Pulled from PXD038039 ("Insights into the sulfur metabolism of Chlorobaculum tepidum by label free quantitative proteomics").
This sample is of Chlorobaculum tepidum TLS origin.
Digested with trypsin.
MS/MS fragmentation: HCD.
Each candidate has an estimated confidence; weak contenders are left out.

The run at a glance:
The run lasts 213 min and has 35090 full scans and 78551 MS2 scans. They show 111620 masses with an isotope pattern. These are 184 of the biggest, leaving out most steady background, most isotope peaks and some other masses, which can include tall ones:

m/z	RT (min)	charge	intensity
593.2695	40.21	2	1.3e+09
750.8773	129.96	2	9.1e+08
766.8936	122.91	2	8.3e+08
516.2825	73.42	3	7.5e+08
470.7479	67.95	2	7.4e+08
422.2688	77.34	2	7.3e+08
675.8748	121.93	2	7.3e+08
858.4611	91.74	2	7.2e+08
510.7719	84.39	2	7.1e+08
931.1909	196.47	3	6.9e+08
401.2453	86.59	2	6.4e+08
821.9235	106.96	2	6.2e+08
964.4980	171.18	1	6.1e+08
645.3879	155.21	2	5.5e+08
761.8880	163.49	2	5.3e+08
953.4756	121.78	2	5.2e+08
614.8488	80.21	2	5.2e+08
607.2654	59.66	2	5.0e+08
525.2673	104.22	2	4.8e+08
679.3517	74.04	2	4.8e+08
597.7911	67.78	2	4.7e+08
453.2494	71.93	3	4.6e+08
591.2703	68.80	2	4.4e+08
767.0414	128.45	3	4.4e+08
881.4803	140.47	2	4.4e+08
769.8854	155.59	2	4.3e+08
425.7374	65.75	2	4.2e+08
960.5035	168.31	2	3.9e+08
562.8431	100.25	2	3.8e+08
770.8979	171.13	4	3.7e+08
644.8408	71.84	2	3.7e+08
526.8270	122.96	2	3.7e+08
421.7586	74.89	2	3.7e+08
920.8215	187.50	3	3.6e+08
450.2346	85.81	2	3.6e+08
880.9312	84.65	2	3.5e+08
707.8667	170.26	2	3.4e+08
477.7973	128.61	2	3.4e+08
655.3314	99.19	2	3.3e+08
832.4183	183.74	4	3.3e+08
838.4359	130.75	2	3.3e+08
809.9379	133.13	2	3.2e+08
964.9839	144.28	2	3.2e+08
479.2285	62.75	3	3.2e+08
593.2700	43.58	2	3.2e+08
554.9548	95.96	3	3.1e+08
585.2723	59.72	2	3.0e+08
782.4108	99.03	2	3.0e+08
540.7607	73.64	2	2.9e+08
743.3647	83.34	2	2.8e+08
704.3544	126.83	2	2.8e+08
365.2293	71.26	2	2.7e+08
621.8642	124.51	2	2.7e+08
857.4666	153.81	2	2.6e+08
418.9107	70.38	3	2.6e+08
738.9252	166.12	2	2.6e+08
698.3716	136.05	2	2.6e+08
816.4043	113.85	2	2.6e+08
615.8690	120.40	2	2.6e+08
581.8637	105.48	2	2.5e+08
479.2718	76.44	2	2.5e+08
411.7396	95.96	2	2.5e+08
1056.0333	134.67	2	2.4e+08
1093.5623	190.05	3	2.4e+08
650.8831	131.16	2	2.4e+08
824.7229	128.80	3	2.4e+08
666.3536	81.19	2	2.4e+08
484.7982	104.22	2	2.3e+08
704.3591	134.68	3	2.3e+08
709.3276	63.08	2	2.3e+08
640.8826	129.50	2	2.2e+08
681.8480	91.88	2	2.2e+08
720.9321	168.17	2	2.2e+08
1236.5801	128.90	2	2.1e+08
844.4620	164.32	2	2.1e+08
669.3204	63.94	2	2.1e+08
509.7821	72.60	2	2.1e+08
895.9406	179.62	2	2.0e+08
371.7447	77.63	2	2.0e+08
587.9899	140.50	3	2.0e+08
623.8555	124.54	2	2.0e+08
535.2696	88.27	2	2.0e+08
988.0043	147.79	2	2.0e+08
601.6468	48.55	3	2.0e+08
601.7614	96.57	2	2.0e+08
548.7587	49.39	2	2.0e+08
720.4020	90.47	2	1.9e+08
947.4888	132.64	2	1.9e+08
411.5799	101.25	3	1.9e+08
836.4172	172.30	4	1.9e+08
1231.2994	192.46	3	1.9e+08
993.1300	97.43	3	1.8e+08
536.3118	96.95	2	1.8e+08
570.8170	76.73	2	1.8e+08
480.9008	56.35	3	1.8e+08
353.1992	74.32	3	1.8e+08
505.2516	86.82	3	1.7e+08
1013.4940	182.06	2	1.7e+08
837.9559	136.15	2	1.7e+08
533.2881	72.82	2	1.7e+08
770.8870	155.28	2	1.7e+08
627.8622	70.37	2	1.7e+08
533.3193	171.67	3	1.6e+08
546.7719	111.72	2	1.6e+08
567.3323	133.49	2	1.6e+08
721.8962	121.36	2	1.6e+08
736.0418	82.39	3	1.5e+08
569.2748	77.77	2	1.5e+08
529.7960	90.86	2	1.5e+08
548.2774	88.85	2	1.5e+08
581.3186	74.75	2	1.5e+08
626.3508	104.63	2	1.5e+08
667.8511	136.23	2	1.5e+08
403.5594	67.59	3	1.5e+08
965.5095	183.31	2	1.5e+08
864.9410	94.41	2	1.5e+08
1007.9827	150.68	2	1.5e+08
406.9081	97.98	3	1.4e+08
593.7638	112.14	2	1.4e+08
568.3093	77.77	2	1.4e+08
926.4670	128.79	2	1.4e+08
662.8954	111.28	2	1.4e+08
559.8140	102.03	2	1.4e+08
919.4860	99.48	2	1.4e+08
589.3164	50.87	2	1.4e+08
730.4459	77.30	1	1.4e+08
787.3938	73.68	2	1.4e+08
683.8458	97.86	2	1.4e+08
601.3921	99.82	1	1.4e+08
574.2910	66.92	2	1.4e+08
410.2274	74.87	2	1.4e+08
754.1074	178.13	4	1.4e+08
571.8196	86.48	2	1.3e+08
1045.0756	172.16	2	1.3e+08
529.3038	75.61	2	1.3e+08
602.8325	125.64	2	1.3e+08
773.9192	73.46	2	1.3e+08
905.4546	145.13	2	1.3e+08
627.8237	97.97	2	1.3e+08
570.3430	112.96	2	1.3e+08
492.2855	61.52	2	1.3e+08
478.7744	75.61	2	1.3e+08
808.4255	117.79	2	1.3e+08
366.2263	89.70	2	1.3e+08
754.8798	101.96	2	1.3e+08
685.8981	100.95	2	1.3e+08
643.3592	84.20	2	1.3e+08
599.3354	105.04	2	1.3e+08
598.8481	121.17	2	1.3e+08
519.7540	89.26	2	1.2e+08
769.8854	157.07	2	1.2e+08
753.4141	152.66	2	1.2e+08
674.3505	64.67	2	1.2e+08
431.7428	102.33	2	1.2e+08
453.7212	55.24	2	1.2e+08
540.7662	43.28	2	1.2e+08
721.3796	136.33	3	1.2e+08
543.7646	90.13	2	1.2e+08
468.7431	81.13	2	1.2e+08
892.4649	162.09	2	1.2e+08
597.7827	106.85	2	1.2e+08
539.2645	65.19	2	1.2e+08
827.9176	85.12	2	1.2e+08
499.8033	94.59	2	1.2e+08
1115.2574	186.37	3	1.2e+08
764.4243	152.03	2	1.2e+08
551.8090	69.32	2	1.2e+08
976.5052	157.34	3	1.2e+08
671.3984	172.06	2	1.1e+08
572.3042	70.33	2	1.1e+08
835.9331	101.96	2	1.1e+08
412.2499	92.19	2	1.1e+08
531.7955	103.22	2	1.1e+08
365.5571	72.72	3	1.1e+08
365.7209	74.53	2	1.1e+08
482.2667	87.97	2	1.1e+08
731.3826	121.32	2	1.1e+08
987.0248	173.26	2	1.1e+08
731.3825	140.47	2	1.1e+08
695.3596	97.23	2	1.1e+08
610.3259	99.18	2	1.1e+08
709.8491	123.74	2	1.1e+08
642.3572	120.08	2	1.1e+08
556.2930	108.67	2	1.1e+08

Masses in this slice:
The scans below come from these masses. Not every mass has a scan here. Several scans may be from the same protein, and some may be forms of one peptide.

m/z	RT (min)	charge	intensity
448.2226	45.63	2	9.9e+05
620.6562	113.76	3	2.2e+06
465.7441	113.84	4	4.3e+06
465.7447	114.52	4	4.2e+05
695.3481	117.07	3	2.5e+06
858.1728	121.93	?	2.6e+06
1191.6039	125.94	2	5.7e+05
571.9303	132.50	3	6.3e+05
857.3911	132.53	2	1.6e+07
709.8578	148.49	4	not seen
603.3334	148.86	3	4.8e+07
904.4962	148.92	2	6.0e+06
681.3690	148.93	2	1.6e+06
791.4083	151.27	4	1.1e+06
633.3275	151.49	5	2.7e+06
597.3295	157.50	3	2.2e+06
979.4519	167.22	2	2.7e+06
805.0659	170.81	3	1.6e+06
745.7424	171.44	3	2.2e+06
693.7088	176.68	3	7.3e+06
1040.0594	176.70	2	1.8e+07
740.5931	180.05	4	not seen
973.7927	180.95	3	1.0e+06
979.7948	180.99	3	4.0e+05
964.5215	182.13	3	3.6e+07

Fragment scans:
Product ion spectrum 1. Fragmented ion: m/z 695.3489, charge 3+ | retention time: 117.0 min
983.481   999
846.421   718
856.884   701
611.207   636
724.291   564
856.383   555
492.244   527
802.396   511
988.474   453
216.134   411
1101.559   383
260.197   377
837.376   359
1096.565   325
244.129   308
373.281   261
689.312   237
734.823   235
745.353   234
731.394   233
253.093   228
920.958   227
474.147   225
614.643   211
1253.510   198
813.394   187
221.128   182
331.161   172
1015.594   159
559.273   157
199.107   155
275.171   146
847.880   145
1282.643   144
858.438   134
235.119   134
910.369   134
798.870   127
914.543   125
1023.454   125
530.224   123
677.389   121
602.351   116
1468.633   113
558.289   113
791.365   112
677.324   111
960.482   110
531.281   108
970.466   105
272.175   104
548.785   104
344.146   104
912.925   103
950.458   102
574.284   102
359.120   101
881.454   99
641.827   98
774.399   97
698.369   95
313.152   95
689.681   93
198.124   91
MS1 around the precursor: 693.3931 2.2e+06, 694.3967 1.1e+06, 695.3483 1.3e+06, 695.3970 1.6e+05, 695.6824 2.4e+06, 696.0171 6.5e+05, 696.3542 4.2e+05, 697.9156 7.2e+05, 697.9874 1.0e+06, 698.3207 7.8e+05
Shortlist:
1. SGVSKDDLWIHDENDLIK (confidence 99%)
Peak annotations:
  983.481 y8
  846.421 y7
  856.884 b15²⁺ iso1
  856.383 b15²⁺
  492.244 y8²⁺
  802.396 b8
  988.474 b9
  216.134 a3
  1101.559 b10
  260.197 y2
  1096.565 y9
  244.129 b3
  373.281 y3
  689.312 b7
  731.394 y6
  253.093 internal-HD
  920.958 y15²⁺
  474.147 internal-DEND
  813.394 y13²⁺
  221.128 b5-H2O²⁺
  331.161 b4
  1282.643 y10
  798.870 b14²⁺
  530.224 internal-DDLW
  602.351 y5
  677.324 b12²⁺
  960.482 a9
  970.466 b9-H2O
  548.785 y9²⁺
  344.146 internal-DDL
  912.925 b16²⁺
  574.284 b6
  359.120 internal-DEN
  641.827 y10²⁺
  774.399 a8
  698.369 y11²⁺
  313.152 b4-H2O

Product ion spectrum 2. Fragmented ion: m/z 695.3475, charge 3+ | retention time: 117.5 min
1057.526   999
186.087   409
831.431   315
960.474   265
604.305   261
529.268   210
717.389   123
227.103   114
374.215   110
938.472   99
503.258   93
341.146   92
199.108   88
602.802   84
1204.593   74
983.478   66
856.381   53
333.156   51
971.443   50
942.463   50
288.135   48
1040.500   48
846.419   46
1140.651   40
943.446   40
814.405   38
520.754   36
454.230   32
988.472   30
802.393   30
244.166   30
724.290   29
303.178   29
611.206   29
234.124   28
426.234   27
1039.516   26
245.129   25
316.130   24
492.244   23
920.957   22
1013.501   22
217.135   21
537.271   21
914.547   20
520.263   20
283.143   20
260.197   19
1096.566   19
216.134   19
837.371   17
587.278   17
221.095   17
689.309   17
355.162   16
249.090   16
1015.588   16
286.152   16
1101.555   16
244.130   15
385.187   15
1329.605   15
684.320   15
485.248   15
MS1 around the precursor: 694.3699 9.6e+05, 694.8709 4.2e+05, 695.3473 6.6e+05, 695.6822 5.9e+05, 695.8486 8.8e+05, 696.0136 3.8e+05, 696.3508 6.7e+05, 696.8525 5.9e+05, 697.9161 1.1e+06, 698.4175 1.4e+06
Same precursor as scan 1. Shared peaks include that scan's b10, b15²⁺, y2, y7, y8, y8²⁺, y9 and y15²⁺.
Shortlist:
1. SGVSKDDLWIHDENDLIK (confidence 90%)
Peak annotations:
  960.474 a9
  983.478 y8
  856.381 b15²⁺
  971.443 b9-NH3
  846.419 y7
  988.472 b9
  802.393 b8
  492.244 y8²⁺
  920.957 y15²⁺
  260.197 y2
  1096.566 y9
  216.134 a3
  689.309 b7
  1101.555 b10
  244.130 b3

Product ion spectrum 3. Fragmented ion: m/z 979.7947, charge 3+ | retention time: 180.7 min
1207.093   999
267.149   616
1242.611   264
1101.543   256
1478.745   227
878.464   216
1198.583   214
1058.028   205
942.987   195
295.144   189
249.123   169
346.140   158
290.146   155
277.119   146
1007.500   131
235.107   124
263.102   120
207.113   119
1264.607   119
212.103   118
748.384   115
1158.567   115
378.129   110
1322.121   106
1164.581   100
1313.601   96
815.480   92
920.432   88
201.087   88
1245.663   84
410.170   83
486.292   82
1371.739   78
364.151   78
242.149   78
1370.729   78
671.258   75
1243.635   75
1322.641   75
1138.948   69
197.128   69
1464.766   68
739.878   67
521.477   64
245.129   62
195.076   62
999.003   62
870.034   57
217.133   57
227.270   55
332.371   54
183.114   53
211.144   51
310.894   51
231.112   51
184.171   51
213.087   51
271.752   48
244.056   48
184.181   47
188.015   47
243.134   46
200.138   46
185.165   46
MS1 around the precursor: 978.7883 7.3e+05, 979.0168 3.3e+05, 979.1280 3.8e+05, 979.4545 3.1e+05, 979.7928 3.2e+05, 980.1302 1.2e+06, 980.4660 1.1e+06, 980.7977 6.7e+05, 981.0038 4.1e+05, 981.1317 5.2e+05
Shortlist:
1. FFDDPNSTEEFLPRPFGIFYVEDR (confidence 99%)
Peak annotations:
  1207.093 y20²⁺
  267.149 a2
  1242.611 y10
  1101.543 y18²⁺
  1478.745 y12-NH3
  878.464 y14²⁺
  1198.583 y20-NH3²⁺
  1058.028 y17²⁺
  942.987 y15²⁺
  295.144 b2
  249.123 internal-EF-CO
  290.146 y2
  277.119 internal-EF
  1007.500 y16²⁺
  235.107 internal-FD-CO
  263.102 internal-FD
  1264.607 y21²⁺
  212.103 internal-PN
  748.384 y12²⁺
  1158.567 y19²⁺
  378.129 internal-FDD
  1322.121 y22²⁺
  1313.601 y22-NH3²⁺
  410.170 b3
  739.878 y12-NH3²⁺
  245.129 internal-PF
  217.133 internal-PF-CO
  211.144 internal-LP
  213.087 internal-DP

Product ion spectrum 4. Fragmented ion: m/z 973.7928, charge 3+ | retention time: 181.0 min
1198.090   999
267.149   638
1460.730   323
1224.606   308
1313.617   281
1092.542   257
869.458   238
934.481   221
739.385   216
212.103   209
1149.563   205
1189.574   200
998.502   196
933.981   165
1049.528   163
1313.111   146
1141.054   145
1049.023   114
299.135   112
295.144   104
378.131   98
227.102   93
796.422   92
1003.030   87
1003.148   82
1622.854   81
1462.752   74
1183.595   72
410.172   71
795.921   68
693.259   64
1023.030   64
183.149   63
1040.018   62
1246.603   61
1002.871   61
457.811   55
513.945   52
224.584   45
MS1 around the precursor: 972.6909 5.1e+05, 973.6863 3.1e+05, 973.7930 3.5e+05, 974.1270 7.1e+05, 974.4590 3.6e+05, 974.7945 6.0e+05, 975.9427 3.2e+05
Relative to scan 3, this peptide measures about 18.01 Da lighter. Shared peaks include scan 3's b2 and b3. Shifted by that mass, divided by the ion's charge: scan 3's y10 to 1224.606, y12²⁺ to 739.385, y14²⁺ to 869.458, y15²⁺ to 933.981, y16²⁺ to 998.502.
Shortlist:
1. FFDDPNSTEEFLPRPFGIFYVED(-h2o)R (confidence 55%)
2. FFDDPNSTEEFLPRPFGIFYVE(-h2o)DR (confidence 25%)
Localization is not certain.
Peak annotations (top candidate):
  1198.090 y20²⁺
  267.149 a2
  1460.730 y12-NH3
  1224.606 y10
  1313.617 y22²⁺ iso1
  1092.542 y18²⁺
  869.458 y14²⁺
  934.481 y15²⁺ iso1
  739.385 y12²⁺
  212.103 internal-PN
  1149.563 y19²⁺
  1189.574 y20-NH3²⁺
  998.502 y16²⁺
  933.981 y15²⁺
  1049.528 y17²⁺ iso1
  1313.111 y22²⁺
  1141.054 y19-NH3²⁺
  1049.023 y17²⁺
  299.135 internal-PNS
  295.144 b2
  378.131 internal-FDD
  796.422 y13²⁺ iso1
  410.172 b3
  795.921 y13²⁺
  1040.018 y17-H2O²⁺
  1246.603 y21-H2O²⁺

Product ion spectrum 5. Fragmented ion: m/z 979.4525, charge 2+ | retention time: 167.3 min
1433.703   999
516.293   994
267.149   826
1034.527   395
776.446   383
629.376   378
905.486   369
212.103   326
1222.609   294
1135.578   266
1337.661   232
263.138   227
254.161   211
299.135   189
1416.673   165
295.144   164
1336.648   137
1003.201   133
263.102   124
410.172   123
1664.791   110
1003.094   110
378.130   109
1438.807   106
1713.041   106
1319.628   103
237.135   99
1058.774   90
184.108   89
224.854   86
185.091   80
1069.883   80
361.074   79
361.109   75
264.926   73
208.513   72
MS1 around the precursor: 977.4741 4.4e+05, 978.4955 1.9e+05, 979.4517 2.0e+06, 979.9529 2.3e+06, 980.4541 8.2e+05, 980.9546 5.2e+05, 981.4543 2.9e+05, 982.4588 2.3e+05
Against scan 3, the neutral mass is about 979.47 Da lighter. Recurring here: that scan's b2 and b3. Shifted by that mass: scan 3's y10 to 263.138 (y2 here).
Shortlist:
1. FFDDPNSTEEFLPRPF (confidence 99%)
Peak annotations:
  1433.703 y12
  516.293 y4
  267.149 a2
  1034.527 y8
  776.446 y6
  629.376 y5
  905.486 y7
  212.103 internal-PN
  1222.609 y10
  1135.578 y9
  263.138 y2
  254.161 internal-PR
  299.135 internal-PNS
  1416.673 y12-NH3
  295.144 b2
  1336.648 y11
  263.102 internal-FD
  410.172 b3
  378.130 internal-FDD
  1319.628 y11-NH3
  184.108 internal-PN-CO

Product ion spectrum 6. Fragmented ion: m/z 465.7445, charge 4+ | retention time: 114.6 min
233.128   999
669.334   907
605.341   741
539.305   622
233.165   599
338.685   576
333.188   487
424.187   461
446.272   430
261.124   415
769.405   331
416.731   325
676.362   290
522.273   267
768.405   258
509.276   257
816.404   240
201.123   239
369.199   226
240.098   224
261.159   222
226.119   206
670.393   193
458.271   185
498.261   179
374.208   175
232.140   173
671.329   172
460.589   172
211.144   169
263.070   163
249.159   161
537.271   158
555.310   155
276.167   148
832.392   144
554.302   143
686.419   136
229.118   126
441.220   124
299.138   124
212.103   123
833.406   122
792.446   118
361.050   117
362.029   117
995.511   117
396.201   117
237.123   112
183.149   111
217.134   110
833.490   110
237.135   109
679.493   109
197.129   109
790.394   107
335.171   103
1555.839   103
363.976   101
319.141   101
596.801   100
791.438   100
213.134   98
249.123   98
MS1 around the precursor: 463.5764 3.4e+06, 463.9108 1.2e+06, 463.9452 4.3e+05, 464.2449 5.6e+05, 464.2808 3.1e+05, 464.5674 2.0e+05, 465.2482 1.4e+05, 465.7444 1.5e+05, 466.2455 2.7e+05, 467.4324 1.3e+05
Shortlist:
1. LPYYINTYGVHGIHGR (confidence 99%)
Peak annotations:
  539.305 y5
  338.685 y6²⁺
  424.187 internal-PYY
  416.731 y8²⁺
  676.362 y6
  522.273 y5-NH3
  509.276 a4
  816.404 y14-H2O²⁺
  369.199 y3
  498.261 y9²⁺
  374.208 b3
  232.140 y2
  211.144 b2
  537.271 b4
  995.511 y9
  183.149 a2
  596.801 y11-H2O²⁺

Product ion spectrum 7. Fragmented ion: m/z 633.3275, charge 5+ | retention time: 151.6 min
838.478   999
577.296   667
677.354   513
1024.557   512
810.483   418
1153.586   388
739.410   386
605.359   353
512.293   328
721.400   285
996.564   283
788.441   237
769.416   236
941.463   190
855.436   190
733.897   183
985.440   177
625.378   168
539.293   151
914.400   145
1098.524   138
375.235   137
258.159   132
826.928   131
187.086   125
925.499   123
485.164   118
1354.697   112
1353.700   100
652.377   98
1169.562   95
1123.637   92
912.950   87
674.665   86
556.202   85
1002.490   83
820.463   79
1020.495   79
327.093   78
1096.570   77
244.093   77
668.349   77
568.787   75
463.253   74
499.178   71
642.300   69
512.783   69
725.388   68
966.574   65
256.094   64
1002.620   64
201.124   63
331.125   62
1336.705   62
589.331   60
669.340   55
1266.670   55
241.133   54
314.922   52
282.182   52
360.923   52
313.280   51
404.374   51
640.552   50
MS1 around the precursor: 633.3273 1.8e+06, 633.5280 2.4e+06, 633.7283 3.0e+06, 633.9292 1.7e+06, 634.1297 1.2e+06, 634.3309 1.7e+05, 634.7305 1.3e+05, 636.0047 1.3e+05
Shortlist:
1. VARPDLSVWVGTGDGDALSIGGNHYIHTVR (confidence 99%)
Peak annotations:
  838.478 b8
  577.296 y10²⁺
  677.354 y12²⁺
  1024.557 b9
  810.483 a8
  1153.586 y10
  739.410 b7
  512.293 y4
  721.400 b7-H2O
  996.564 a9
  788.441 y6
  769.416 y14²⁺
  941.463 y18²⁺
  855.436 y16²⁺
  733.897 y13²⁺
  625.378 y5
  539.293 b5
  375.235 y3
  826.928 y15²⁺
  925.499 y7
  1354.697 y12 iso1
  1353.700 y12
  652.377 b6
  912.950 y17²⁺
  820.463 b8-H2O
  1020.495 y20²⁺
  1096.570 y9
  244.093 internal-GDA
  668.349 y12-H2O²⁺
  568.787 y10-NH3²⁺
  463.253 y7²⁺
  512.783 b9²⁺
  725.388 y13-NH3²⁺
  201.124 internal-LS
  331.125 internal-GTGD
  1266.670 y11

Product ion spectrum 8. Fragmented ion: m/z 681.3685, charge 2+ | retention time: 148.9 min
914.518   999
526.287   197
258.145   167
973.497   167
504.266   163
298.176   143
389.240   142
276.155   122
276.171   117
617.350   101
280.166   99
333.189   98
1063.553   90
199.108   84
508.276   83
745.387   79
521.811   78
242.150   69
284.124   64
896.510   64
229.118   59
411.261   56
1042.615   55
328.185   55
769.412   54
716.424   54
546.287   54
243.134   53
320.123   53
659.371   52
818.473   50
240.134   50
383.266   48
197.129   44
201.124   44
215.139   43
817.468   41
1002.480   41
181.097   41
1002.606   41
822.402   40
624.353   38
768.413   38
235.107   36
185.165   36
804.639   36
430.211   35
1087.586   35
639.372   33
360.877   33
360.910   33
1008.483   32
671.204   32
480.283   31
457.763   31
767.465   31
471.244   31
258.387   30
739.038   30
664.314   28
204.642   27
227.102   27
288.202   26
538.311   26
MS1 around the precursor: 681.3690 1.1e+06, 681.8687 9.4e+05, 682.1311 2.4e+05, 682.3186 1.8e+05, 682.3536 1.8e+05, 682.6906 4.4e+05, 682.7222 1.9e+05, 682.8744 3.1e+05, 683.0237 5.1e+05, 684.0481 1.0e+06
Shortlist:
1. DGFKPTVIDLEK (confidence 99%)
Peak annotations:
  914.518 y8
  526.287 internal-PTVID
  258.145 y2-H2O
  973.497 b9
  504.266 y4
  298.176 internal-PTV
  389.240 y3
  276.155 y2
  276.171 internal-FK
  617.350 y5
  280.166 internal-PTV-H2O
  199.108 internal-PT
  745.387 b7
  521.811 y9²⁺
  896.510 y8-H2O
  229.118 internal-ID
  411.261 internal-PTVI
  1042.615 y9
  328.185 internal-VID
  716.424 y6
  243.134 internal-LE
  320.123 b3
  201.124 internal-TV
  215.139 internal-LE-CO
  817.468 y7
  181.097 internal-PT-H2O
  430.211 b4-H2O
  639.372 internal-PTVIDL
  457.763 y8²⁺
  471.244 internal-IDLE

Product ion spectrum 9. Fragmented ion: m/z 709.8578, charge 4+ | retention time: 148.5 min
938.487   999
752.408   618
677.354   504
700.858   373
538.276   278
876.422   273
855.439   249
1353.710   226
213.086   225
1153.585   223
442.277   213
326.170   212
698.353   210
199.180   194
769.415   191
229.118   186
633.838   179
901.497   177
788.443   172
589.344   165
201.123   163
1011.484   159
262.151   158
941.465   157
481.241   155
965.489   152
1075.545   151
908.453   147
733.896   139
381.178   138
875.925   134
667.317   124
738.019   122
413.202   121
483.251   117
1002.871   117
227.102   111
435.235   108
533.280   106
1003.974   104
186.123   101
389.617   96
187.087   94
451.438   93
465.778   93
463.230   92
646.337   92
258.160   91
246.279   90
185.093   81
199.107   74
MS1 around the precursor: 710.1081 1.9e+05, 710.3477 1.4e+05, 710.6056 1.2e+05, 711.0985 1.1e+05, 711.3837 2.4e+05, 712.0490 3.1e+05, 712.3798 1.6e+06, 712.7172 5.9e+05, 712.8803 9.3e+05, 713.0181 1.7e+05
Compared with scan 7, this peptide measures about 326.20 Da lighter. The peaks in common include scan 7's y6, y10, y12, y12²⁺, y13²⁺, y14²⁺, y16²⁺ and y18²⁺. Moved by the same mass: scan 7's b6 to 326.170 (b3 here), b7 to 413.202 (b4 here), b9 to 698.353 (b6 here).
Shortlist:
1. PDLSVWVGTGDGDALSIGGNHYIHTVR (confidence 90%)
Peak annotations:
  677.354 y12²⁺
  855.439 y16²⁺
  1353.710 y12
  213.086 b2
  1153.585 y10
  326.170 b3
  698.353 b6
  769.415 y14²⁺
  633.838 y11²⁺
  788.443 y6
  1011.484 y20-H2O²⁺
  941.465 y18²⁺
  733.896 y13²⁺
  413.202 b4
  185.093 a2

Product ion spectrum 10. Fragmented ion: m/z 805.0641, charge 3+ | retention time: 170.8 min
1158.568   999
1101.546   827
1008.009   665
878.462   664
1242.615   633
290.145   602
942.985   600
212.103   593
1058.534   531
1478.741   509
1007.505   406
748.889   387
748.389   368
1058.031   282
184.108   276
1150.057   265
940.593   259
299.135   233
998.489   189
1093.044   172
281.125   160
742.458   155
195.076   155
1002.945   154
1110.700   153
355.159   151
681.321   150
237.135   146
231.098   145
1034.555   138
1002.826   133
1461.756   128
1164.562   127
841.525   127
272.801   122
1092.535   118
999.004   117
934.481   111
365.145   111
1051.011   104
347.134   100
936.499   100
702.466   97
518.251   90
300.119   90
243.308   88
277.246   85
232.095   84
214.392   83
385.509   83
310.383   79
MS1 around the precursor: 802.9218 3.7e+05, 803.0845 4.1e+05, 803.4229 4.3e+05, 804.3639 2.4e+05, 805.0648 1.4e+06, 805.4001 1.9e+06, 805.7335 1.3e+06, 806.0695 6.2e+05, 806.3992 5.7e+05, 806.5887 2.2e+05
Relative to scan 3, this peptide measures about 524.19 Da lighter. The peaks in common include scan 3's y10, y12²⁺, y14²⁺, y15²⁺, y16²⁺, y17²⁺, y18²⁺ and y19²⁺.
Shortlist:
1. PNSTEEFLPRPFGIFYVEDR (confidence 99%)
Peak annotations:
  1158.568 y19²⁺
  1101.546 y18²⁺
  1008.009 y16²⁺ iso1
  878.462 y14²⁺
  1242.615 y10
  290.145 y2
  942.985 y15²⁺
  212.103 b2
  1058.534 y17²⁺ iso1
  1478.741 y12-NH3
  1007.505 y16²⁺
  748.889 y12²⁺ iso1
  748.389 y12²⁺
  1058.031 y17²⁺
  184.108 a2
  1150.057 y19-NH3²⁺
  299.135 b3
  998.489 y8
  1093.044 y18-H2O²⁺ iso1
  281.125 b3-H2O
  195.076 b2-NH3
  681.321 y5
  231.098 internal-TE
  1092.535 y18-H2O²⁺
  934.481 y15-NH3²⁺

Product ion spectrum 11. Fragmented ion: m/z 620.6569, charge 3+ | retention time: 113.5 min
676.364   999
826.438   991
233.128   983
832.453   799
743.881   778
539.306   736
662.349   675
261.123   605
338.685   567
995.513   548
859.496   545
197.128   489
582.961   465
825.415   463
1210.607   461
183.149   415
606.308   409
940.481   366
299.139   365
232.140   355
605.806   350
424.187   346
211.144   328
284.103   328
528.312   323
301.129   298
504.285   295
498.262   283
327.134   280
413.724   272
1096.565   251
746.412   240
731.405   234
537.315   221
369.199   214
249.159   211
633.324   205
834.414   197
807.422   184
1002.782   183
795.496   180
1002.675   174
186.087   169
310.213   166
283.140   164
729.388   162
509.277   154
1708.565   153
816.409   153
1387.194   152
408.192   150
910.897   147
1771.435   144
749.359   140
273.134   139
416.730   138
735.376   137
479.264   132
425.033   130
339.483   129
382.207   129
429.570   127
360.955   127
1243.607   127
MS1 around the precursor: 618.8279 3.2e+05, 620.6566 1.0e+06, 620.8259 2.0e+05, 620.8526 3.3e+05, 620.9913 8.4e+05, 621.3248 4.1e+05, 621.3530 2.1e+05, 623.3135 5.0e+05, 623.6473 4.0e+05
The same neutral mass as scan 6, at another charge. Recurring here: that scan's y2, y3, y5, y6, y6²⁺, y8²⁺, y9 and y9²⁺.
Shortlist:
1. LPYYINTYGVHGIHGR (confidence 99%)
Peak annotations:
  676.364 y6
  233.128 internal-PY-CO
  832.453 y8
  743.881 y13²⁺
  539.306 y5
  662.349 y12²⁺
  261.123 internal-PY
  338.685 y6²⁺
  995.513 y9
  582.961 y15³⁺
  825.415 y14²⁺
  1210.607 y11
  183.149 a2
  606.308 y11²⁺ iso1
  299.139 internal-YY-CO
  232.140 y2
  605.806 y11²⁺
  424.187 internal-PYY
  211.144 b2
  498.262 y9²⁺
  327.134 internal-YY
  1096.565 y10
  369.199 y3
  834.414 b15-H2O²⁺
  816.409 y14-H2O²⁺
  416.730 y8²⁺

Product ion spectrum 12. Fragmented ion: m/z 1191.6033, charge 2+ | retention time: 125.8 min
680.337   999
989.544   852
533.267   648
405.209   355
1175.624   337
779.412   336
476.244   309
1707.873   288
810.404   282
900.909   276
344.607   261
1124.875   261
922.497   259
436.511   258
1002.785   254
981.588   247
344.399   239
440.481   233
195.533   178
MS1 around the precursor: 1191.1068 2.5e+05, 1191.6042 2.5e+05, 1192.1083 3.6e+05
Shortlist:
1. KDDTTLYLEQGQPLVFGANGSK with an M+1 precursor (confidence 90%)
Peak annotations:
  680.337 y7
  989.544 y10
  533.267 y6
  405.209 y4
  779.412 y8
  476.244 y5
  1707.873 y16

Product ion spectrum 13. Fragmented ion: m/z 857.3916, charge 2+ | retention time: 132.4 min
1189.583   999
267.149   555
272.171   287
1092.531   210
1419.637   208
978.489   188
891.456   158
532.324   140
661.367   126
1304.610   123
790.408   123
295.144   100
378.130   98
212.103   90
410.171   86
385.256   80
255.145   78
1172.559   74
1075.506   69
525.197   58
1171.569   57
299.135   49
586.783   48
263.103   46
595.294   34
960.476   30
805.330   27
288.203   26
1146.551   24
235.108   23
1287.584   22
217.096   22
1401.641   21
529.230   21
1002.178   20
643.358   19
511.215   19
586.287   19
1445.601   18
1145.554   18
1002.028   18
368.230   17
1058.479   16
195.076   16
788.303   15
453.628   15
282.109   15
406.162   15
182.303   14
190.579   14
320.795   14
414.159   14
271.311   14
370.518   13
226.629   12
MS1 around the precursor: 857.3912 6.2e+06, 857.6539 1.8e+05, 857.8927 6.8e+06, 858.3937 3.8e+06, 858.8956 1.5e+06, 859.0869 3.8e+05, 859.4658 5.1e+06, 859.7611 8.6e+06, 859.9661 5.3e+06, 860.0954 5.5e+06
Against scan 5, this peptide measures about 244.12 Da lighter. Shared peaks include scan 5's b2 and b3. Moved by the same mass: scan 5's y4 to 272.171 (y2 here), y5 to 385.256 (y3 here), y6 to 532.324 (y4 here), y7 to 661.367 (y5 here), y8 to 790.408 (y6 here).
Shortlist:
1. FFDDPNSTEEFLPR (confidence 99%)
Peak annotations:
  1189.583 y10
  267.149 a2
  272.171 y2
  1092.531 y9
  1419.637 y12
  978.489 y8
  891.456 y7
  532.324 y4
  661.367 y5
  1304.610 y11
  790.408 y6
  295.144 b2
  378.130 internal-FDD
  212.103 internal-PN
  410.171 b3
  385.256 y3
  255.145 y2-NH3
  1172.559 y10-NH3
  1075.506 y9-NH3
  525.197 b4
  1171.569 y10-H2O
  299.135 internal-PNS
  586.783 y10-NH3²⁺
  263.103 internal-FD
  595.294 y10²⁺
  960.476 y8-H2O
  235.108 internal-FD-CO
  1287.584 y11-NH3
  643.358 y5-H2O
  586.287 y10-H2O²⁺
  368.230 y3-NH3
  406.162 internal-EEF
  414.159 internal-DPNS

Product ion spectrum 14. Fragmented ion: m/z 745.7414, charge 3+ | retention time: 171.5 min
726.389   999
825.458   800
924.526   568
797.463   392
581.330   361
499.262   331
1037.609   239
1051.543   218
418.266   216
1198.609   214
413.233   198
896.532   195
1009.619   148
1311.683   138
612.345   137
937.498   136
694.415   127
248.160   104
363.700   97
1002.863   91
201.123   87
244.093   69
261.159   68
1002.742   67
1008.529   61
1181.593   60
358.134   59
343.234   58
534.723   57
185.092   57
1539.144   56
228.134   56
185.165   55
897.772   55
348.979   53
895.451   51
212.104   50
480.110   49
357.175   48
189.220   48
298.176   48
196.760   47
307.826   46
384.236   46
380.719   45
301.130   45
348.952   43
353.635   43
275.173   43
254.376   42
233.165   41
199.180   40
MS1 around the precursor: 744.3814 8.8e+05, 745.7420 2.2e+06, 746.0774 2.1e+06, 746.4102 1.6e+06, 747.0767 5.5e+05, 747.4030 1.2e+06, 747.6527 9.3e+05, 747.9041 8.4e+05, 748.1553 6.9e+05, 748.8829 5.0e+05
Shortlist:
1. RNLDINVVLFNNEIYGLTK (confidence 99%)
Peak annotations:
  726.389 b6
  825.458 b7
  924.526 b8
  797.463 a7
  581.330 y5
  499.262 b4
  1037.609 b9
  1051.543 y9
  418.266 y4
  1198.609 y10
  413.233 b7²⁺
  896.532 a8
  1009.619 a9
  1311.683 y11
  612.345 b5
  937.498 y8
  694.415 y6
  248.160 y2
  363.700 b6²⁺
  201.123 y4-NH3²⁺
  244.093 internal-NE
  261.159 internal-LF
  1181.593 y10-NH3
  358.134 internal-NNE
  343.234 y3-H2O
  228.134 internal-NL
  357.175 internal-NEI
  384.236 b3
  233.165 internal-LF-CO

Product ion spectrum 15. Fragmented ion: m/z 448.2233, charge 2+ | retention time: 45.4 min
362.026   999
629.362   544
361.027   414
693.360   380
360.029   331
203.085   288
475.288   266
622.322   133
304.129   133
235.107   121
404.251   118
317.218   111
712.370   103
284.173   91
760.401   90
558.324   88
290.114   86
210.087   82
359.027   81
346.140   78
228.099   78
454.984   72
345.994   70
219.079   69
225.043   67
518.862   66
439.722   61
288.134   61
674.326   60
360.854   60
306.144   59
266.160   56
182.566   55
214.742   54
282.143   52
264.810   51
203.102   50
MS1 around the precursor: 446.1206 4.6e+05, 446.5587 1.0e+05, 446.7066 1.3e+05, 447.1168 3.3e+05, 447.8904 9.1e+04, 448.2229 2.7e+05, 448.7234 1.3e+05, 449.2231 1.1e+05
Shortlist:
1. AMAM(ox)ASGLK (confidence 99%)
Peak annotations:
  629.362 y7-CH4SO
  693.360 y7
  203.085 b2
  475.288 y5
  622.322 y6
  404.251 y4
  317.218 y3
  760.401 y8-CH4SO
  558.324 y6-CH4SO

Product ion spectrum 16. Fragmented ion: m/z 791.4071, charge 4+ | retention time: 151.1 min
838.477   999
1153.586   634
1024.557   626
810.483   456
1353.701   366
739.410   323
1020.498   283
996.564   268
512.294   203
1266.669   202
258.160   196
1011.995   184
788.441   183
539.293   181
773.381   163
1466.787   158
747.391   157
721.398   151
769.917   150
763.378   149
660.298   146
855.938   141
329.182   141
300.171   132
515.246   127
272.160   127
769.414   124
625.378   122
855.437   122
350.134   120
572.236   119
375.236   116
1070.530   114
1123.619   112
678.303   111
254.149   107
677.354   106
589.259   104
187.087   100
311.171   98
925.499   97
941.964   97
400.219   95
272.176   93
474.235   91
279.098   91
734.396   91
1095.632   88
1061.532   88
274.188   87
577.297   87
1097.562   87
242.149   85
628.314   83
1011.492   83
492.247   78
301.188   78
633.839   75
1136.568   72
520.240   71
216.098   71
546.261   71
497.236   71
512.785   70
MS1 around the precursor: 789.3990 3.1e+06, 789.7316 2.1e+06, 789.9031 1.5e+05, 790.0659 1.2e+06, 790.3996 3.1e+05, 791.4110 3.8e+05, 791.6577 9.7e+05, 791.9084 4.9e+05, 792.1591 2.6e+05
The same neutral mass as scan 7, in a different charge state. Recurring here: scan 7's y10, y10²⁺, y11, y12, y12²⁺, y14²⁺, y16²⁺ and y20²⁺.
Shortlist:
1. VARPDLSVWVGTGDGDALSIGGNHYIHTVR (confidence 99%)
Peak annotations:
  838.477 b8
  1153.586 y10
  1024.557 b9
  810.483 a8
  1353.701 y12
  739.410 b7
  1020.498 y20²⁺
  996.564 a9
  512.294 y4
  1266.669 y11
  1011.995 y20-H2O²⁺ iso1
  788.441 y6
  539.293 b5
  1466.787 y13
  721.398 b7-H2O
  769.917 y14²⁺ iso1
  855.938 y16²⁺ iso1
  272.160 internal-ALS
  769.414 y14²⁺
  625.378 y5
  855.437 y16²⁺
  375.236 y3
  1123.619 b10
  254.149 internal-ALS-H2O
  677.354 y12²⁺
  925.499 y7
  1095.632 a10
  274.188 y2
  577.297 y10²⁺
  1011.492 y20-H2O²⁺
  633.839 y11²⁺
  1136.568 y10-NH3
  216.098 internal-GTG
  512.785 b9²⁺

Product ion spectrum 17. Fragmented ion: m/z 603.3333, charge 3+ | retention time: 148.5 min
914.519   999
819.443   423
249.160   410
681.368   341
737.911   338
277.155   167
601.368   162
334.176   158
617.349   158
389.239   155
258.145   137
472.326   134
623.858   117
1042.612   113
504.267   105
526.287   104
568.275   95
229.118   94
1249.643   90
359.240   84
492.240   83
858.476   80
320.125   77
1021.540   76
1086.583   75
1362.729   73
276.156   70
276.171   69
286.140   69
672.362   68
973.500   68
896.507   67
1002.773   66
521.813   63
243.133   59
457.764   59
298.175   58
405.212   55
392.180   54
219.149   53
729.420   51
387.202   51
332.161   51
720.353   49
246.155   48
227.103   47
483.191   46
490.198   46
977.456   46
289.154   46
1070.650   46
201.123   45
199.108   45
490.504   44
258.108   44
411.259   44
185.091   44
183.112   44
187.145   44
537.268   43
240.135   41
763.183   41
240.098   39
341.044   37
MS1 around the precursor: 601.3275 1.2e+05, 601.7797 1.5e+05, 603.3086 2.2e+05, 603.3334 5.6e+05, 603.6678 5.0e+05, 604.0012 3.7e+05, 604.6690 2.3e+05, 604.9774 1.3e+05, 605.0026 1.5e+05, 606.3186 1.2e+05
Compared with scan 8, the neutral mass is about 446.26 Da heavier. Shared peaks include that scan's y2, y3, y4, y5, y8, y8²⁺, y9 and y9²⁺.
Shortlist:
1. GIYLDGFKPTVIDLEK (confidence 99%)
Peak annotations:
  914.519 y8
  819.443 y14²⁺
  249.160 internal-IY-CO
  681.368 y12²⁺
  737.911 y13²⁺
  277.155 internal-IY
  334.176 b3
  617.349 y5
  389.239 y3
  258.145 y2-H2O
  623.858 y11²⁺
  1042.612 y9
  504.267 y4
  526.287 internal-PTVID
  229.118 internal-LD
  320.125 internal-DGF
  276.156 y2
  276.171 internal-FK
  286.140 internal-LDG
  672.362 y12-H2O²⁺
  896.507 y8-H2O
  521.813 y9²⁺
  243.133 internal-LE
  457.764 y8²⁺
  298.175 internal-PTV
  392.180 internal-YLD
  201.123 internal-TV
  199.108 internal-PT
  411.259 internal-PTVI
  183.112 internal-TV-H2O

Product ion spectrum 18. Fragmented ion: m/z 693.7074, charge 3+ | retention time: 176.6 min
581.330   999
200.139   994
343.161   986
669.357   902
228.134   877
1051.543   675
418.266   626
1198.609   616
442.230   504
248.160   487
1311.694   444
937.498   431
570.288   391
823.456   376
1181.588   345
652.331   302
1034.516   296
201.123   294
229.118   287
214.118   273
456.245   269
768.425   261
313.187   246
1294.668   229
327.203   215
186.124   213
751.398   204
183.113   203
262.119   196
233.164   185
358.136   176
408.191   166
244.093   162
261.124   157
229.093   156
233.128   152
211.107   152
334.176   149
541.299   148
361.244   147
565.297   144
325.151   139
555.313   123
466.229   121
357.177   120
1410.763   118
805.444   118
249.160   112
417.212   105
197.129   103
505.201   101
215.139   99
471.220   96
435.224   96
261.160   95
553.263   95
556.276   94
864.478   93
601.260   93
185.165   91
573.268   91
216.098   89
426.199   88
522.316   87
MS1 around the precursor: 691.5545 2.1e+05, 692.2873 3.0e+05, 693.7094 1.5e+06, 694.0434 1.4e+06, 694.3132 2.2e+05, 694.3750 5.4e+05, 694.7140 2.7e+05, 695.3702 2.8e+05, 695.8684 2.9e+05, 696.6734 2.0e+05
Compared with scan 14, this peptide measures about 156.10 Da lighter. Shared peaks include that scan's y2, y4, y5, y8, y9, y10 and y11. Shifted by that mass: that scan's b3 to 228.134 (b2 here), b4 to 343.161 (b3 here), b5 to 456.245 (b4 here), b6 to 570.288 (b5 here), b7 to 669.357 (b6 here).
Shortlist:
1. NLDINVVLFNNEIYGLTK (confidence 99%)
Peak annotations:
  581.330 y5
  200.139 a2
  343.161 b3
  669.357 b6
  228.134 b2
  1051.543 y9
  418.266 y4
  1198.609 y10
  442.230 internal-DINV
  248.160 y2
  1311.694 y11
  937.498 y8
  570.288 b5
  823.456 y7
  1181.588 y10-NH3
  652.331 b6-NH3
  1034.516 y9-NH3
  201.123 y4-NH3²⁺
  229.118 internal-LD
  214.118 internal-NV
  456.245 b4
  768.425 b7
  313.187 internal-NVV
  1294.668 y11-NH3
  327.203 internal-INV
  186.124 internal-NV-CO
  751.398 b7-NH3
  262.119 internal-FN
  233.164 internal-LF-CO
  358.136 internal-NNE
  244.093 internal-NE
  229.093 internal-NN
  211.107 b2-NH3
  334.176 internal-IYG
  361.244 y3
  325.151 b3-H2O
  357.177 internal-NEI
  1410.763 y12
  805.444 y7-H2O
  197.129 internal-LT-H2O
  505.201 internal-FNNE
  215.139 internal-LT
  471.220 internal-NNEI
  435.224 internal-YGLT
  261.160 internal-LF
  553.263 b5-NH3
  864.478 b8-NH3
  216.098 internal-NE-CO

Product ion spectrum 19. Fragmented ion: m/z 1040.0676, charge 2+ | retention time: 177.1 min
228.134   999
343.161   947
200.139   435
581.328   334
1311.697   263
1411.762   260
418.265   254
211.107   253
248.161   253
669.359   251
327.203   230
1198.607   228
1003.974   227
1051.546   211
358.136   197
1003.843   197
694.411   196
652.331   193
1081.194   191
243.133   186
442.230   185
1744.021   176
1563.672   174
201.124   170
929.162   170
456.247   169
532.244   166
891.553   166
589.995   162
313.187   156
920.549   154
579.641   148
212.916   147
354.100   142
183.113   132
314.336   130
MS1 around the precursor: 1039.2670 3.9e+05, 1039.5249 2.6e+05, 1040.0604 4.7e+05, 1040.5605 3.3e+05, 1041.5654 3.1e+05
Same neutral mass as scan 18, in a different charge state. Recurring here: scan 18's b4, b6, y2, y4, y5, y9, y10 and y11.
Shortlist:
1. NLDINVVLFNNEIYGLTK (confidence 90%)
Peak annotations:
  228.134 b2
  343.161 b3
  200.139 a2
  581.328 y5
  1311.697 y11
  418.265 y4
  211.107 b2-NH3
  248.161 y2
  669.359 b6
  327.203 internal-INV
  1198.607 y10
  1051.546 y9
  358.136 internal-NNE
  694.411 y6
  652.331 b6-NH3
  243.133 internal-EI
  442.230 internal-DINV
  456.247 b4
  313.187 internal-NVV

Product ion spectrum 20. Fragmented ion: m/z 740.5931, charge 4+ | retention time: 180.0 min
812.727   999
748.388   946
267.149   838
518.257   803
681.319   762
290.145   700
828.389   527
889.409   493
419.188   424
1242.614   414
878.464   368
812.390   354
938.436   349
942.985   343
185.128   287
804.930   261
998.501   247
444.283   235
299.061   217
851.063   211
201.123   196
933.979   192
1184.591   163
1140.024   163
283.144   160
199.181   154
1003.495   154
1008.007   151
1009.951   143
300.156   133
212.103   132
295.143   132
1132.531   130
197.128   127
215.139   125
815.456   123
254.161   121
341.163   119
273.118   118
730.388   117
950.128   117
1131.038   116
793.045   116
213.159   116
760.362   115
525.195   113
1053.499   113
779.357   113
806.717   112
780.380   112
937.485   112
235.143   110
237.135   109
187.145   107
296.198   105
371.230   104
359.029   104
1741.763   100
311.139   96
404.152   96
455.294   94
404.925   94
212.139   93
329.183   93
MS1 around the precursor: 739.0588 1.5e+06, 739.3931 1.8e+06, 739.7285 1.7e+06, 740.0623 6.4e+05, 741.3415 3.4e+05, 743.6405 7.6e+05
Compared with scan 3, this peptide measures about 21.98 Da heavier. The peaks in common include scan 3's b2, y2, y10, y12²⁺, y14²⁺ and y15²⁺.
Shortlist:
1. FFDDPNSTEEFLPRPFGIFYVEDR and a sodium ion in place of a proton (+21.982 Da), position not fixed by the fragments (confidence 90%)
Peak annotations:
  812.727 y20³⁺ iso1
  748.388 y12²⁺
  267.149 a2
  518.257 y4
  681.319 y5
  290.145 y2
  828.389 y6
  419.188 y3
  1242.614 y10
  878.464 y14²⁺
  812.390 y20³⁺
  942.985 y15²⁺
  804.930 y13²⁺
  998.501 y8
  933.979 y15-H2O²⁺
  1140.024 b19²⁺
  283.144 internal-FY-CO
  1009.951 b17²⁺
  212.103 internal-PN
  295.143 b2
  254.161 internal-PR
  341.163 y5²⁺
  273.118 y2-NH3
  525.195 b4
  311.139 internal-FY

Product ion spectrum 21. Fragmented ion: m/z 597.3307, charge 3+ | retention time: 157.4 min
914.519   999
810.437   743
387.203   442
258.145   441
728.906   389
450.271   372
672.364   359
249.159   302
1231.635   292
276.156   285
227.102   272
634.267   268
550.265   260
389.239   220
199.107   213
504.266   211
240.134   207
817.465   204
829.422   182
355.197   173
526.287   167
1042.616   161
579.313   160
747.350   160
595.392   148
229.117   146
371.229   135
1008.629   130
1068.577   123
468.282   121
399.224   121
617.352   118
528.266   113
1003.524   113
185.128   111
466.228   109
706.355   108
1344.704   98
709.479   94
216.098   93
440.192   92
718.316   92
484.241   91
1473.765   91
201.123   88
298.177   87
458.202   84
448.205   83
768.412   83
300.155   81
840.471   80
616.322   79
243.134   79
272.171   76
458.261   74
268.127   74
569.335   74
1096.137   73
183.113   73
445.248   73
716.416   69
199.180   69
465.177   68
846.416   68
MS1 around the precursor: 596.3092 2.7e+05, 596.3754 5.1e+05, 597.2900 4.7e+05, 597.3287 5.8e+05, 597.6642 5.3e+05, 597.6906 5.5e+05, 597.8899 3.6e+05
Against scan 17, the neutral mass is about 18.01 Da lighter. The peaks in common include that scan's y2, y3, y4, y5, y8 and y9. Shifted by that mass, divided by the ion's charge: scan 17's y12²⁺ to 672.364, y13²⁺ to 728.906, y14²⁺ to 810.437.
Shortlist:
1. GIYLD(-h2o)GFKPTVIDLEK (confidence 85%)
Peak annotations:
  914.519 y8
  810.437 y14²⁺
  258.145 y2-H2O
  728.906 y13²⁺
  672.364 y12²⁺
  276.156 y2
  389.239 y3
  504.266 y4
  817.465 y7
  526.287 internal-PTVID
  1042.616 y9
  371.229 y3-H2O
  617.352 y5
  298.177 internal-PTV
  268.127 internal-LD(-h2o)G
  716.416 y6

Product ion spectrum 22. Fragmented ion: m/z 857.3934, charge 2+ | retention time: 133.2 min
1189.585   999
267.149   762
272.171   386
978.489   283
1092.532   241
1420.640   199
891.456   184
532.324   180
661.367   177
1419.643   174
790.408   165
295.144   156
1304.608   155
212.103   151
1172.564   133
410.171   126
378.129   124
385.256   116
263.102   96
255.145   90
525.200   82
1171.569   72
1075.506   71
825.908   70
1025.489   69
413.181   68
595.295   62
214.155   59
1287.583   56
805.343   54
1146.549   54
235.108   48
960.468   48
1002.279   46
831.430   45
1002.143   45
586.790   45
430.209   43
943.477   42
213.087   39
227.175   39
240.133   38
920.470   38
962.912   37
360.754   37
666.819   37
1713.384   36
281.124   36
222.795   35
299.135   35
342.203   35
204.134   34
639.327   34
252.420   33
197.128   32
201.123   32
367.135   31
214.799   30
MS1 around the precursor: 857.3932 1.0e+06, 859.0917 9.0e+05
The same precursor as scan 13. Recurring here: scan 13's y6, y7, y8, y9, y10, y10²⁺, y11 and y12.
Shortlist:
1. FFDDPNSTEEFLPR (confidence 99%)
Peak annotations:
  1189.585 y10
  267.149 a2
  272.171 y2
  978.489 y8
  1092.532 y9
  1420.640 y12 iso1
  891.456 y7
  532.324 y4
  661.367 y5
  1419.643 y12
  790.408 y6
  295.144 b2
  1304.608 y11
  212.103 internal-PN
  1172.564 y10-NH3
  410.171 b3
  378.129 internal-FDD
  385.256 y3
  263.102 internal-FD
  255.145 y2-NH3
  525.200 b4
  1171.569 y10-H2O
  1075.506 y9-NH3
  595.295 y10²⁺
  1287.583 y11-NH3
  235.108 internal-FD-CO
  213.087 internal-DP
  281.124 internal-PNS-H2O
  299.135 internal-PNS

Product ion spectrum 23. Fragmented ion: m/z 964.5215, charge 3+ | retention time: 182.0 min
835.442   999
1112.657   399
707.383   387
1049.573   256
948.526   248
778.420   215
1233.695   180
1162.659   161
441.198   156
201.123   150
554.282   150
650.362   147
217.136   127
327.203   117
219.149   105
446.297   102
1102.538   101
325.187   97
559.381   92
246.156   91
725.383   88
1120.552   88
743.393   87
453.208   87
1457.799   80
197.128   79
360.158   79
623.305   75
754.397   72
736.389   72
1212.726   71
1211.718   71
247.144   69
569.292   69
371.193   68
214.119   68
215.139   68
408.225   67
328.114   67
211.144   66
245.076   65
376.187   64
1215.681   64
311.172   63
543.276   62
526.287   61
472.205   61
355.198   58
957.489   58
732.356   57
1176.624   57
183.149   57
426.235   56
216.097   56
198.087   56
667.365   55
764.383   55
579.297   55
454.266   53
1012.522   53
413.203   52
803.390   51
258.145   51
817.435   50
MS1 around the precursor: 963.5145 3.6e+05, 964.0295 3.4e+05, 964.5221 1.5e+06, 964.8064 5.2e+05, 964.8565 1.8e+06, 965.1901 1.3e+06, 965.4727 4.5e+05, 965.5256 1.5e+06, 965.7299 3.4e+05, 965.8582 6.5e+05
Shortlist:
1. TVTSPTGVVDYPINTIALTLGAGGTFVAR (confidence 90%)
Peak annotations:
  835.442 y9
  707.383 y7
  1049.573 y11
  948.526 y10
  778.420 y8
  1233.695 y13
  1162.659 y12
  201.123 b2
  650.362 y6
  219.149 internal-FV-CO
  1102.538 b11-H2O
  325.187 internal-PIN
  246.156 y2
  725.383 b8-H2O
  1120.552 b11
  743.393 b8
  197.128 internal-TI-H2O
  247.144 internal-FV
  569.292 b6-H2O
  371.193 b4-H2O
  215.139 internal-TI
  211.144 internal-PI
  1215.681 y13-H2O
  355.198 internal-PTGV
  957.489 b10
  183.149 internal-PI-CO
  426.235 internal-PINT
  216.097 internal-NT
  198.087 internal-NT-H2O
  454.266 internal-PTGVV
  258.145 internal-TGV
  817.435 y9-H2O

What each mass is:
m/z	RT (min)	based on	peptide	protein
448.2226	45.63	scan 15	AMAM(ox)ASGLK	Alpha oxoglutarate ferredoxin oxidoreductase, beta subunit (Q8KG08)
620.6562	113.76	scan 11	LPYYINTYGVHGIHGR	Alpha oxoglutarate ferredoxin oxidoreductase, beta subunit (Q8KG08)
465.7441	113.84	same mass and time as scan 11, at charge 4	LPYYINTYGVHGIHGR	Alpha oxoglutarate ferredoxin oxidoreductase, beta subunit (Q8KG08)
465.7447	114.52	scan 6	LPYYINTYGVHGIHGR	Alpha oxoglutarate ferredoxin oxidoreductase, beta subunit (Q8KG08)
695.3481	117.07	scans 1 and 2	SGVSKDDLWIHDENDLIK	Alpha oxoglutarate ferredoxin oxidoreductase, beta subunit (Q8KG08)
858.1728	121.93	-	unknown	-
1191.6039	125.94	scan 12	KDDTTLYLEQGQPLVFGANGSK with an M+1 precursor	Alpha oxoglutarate ferredoxin oxidoreductase, beta subunit (Q8KG08)
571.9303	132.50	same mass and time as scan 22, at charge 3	FFDDPNSTEEFLPR	Alpha oxoglutarate ferredoxin oxidoreductase, beta subunit (Q8KG08)
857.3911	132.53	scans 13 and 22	FFDDPNSTEEFLPR	Alpha oxoglutarate ferredoxin oxidoreductase, beta subunit (Q8KG08)
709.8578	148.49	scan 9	PDLSVWVGTGDGDALSIGGNHYIHTVR	Alpha oxoglutarate ferredoxin oxidoreductase, beta subunit (Q8KG08)
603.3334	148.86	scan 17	GIYLDGFKPTVIDLEK	Alpha oxoglutarate ferredoxin oxidoreductase, beta subunit (Q8KG08)
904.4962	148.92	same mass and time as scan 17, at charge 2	GIYLDGFKPTVIDLEK	Alpha oxoglutarate ferredoxin oxidoreductase, beta subunit (Q8KG08)
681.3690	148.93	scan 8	DGFKPTVIDLEK	Alpha oxoglutarate ferredoxin oxidoreductase, beta subunit (Q8KG08)
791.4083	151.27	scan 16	VARPDLSVWVGTGDGDALSIGGNHYIHTVR	Alpha oxoglutarate ferredoxin oxidoreductase, beta subunit (Q8KG08)
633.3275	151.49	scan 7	VARPDLSVWVGTGDGDALSIGGNHYIHTVR	Alpha oxoglutarate ferredoxin oxidoreductase, beta subunit (Q8KG08)
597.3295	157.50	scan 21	GIYLD(-h2o)GFKPTVIDLEK	Alpha oxoglutarate ferredoxin oxidoreductase, beta subunit (Q8KG08)
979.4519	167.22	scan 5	FFDDPNSTEEFLPRPF	Alpha oxoglutarate ferredoxin oxidoreductase, beta subunit (Q8KG08)
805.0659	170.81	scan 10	PNSTEEFLPRPFGIFYVEDR	Alpha oxoglutarate ferredoxin oxidoreductase, beta subunit (Q8KG08)
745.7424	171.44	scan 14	RNLDINVVLFNNEIYGLTK	Alpha oxoglutarate ferredoxin oxidoreductase, beta subunit (Q8KG08)
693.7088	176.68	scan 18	NLDINVVLFNNEIYGLTK	Alpha oxoglutarate ferredoxin oxidoreductase, beta subunit (Q8KG08)
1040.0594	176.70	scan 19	NLDINVVLFNNEIYGLTK	Alpha oxoglutarate ferredoxin oxidoreductase, beta subunit (Q8KG08)
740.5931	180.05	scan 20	FFDDPNSTEEFLPRPFGIFYVEDR, carrying a sodium ion in place of a proton (+21.982 Da) at an undetermined site	Alpha oxoglutarate ferredoxin oxidoreductase, beta subunit (Q8KG08)
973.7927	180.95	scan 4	FFDDPNSTEEFLPRPFGIFYVED(-h2o)R (site uncertain)	Alpha oxoglutarate ferredoxin oxidoreductase, beta subunit (Q8KG08)
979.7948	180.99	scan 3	FFDDPNSTEEFLPRPFGIFYVEDR	Alpha oxoglutarate ferredoxin oxidoreductase, beta subunit (Q8KG08)
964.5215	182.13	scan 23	TVTSPTGVVDYPINTIALTLGAGGTFVAR	Alpha oxoglutarate ferredoxin oxidoreductase, beta subunit (Q8KG08)

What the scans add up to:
- Scans 1, 2, 3, 4, 5, 6, 7, 8, 9, 10, 11, 12, 13, 14, 15, 16, 17, 18, 19, 20, 21, 22 and 23: 15 peptides of Alpha oxoglutarate ferredoxin oxidoreductase, beta subunit (CT0162, Q8KG08). These scans cover residues 60-133, 146-174, 222-277 and 284-307 of its 342 residues.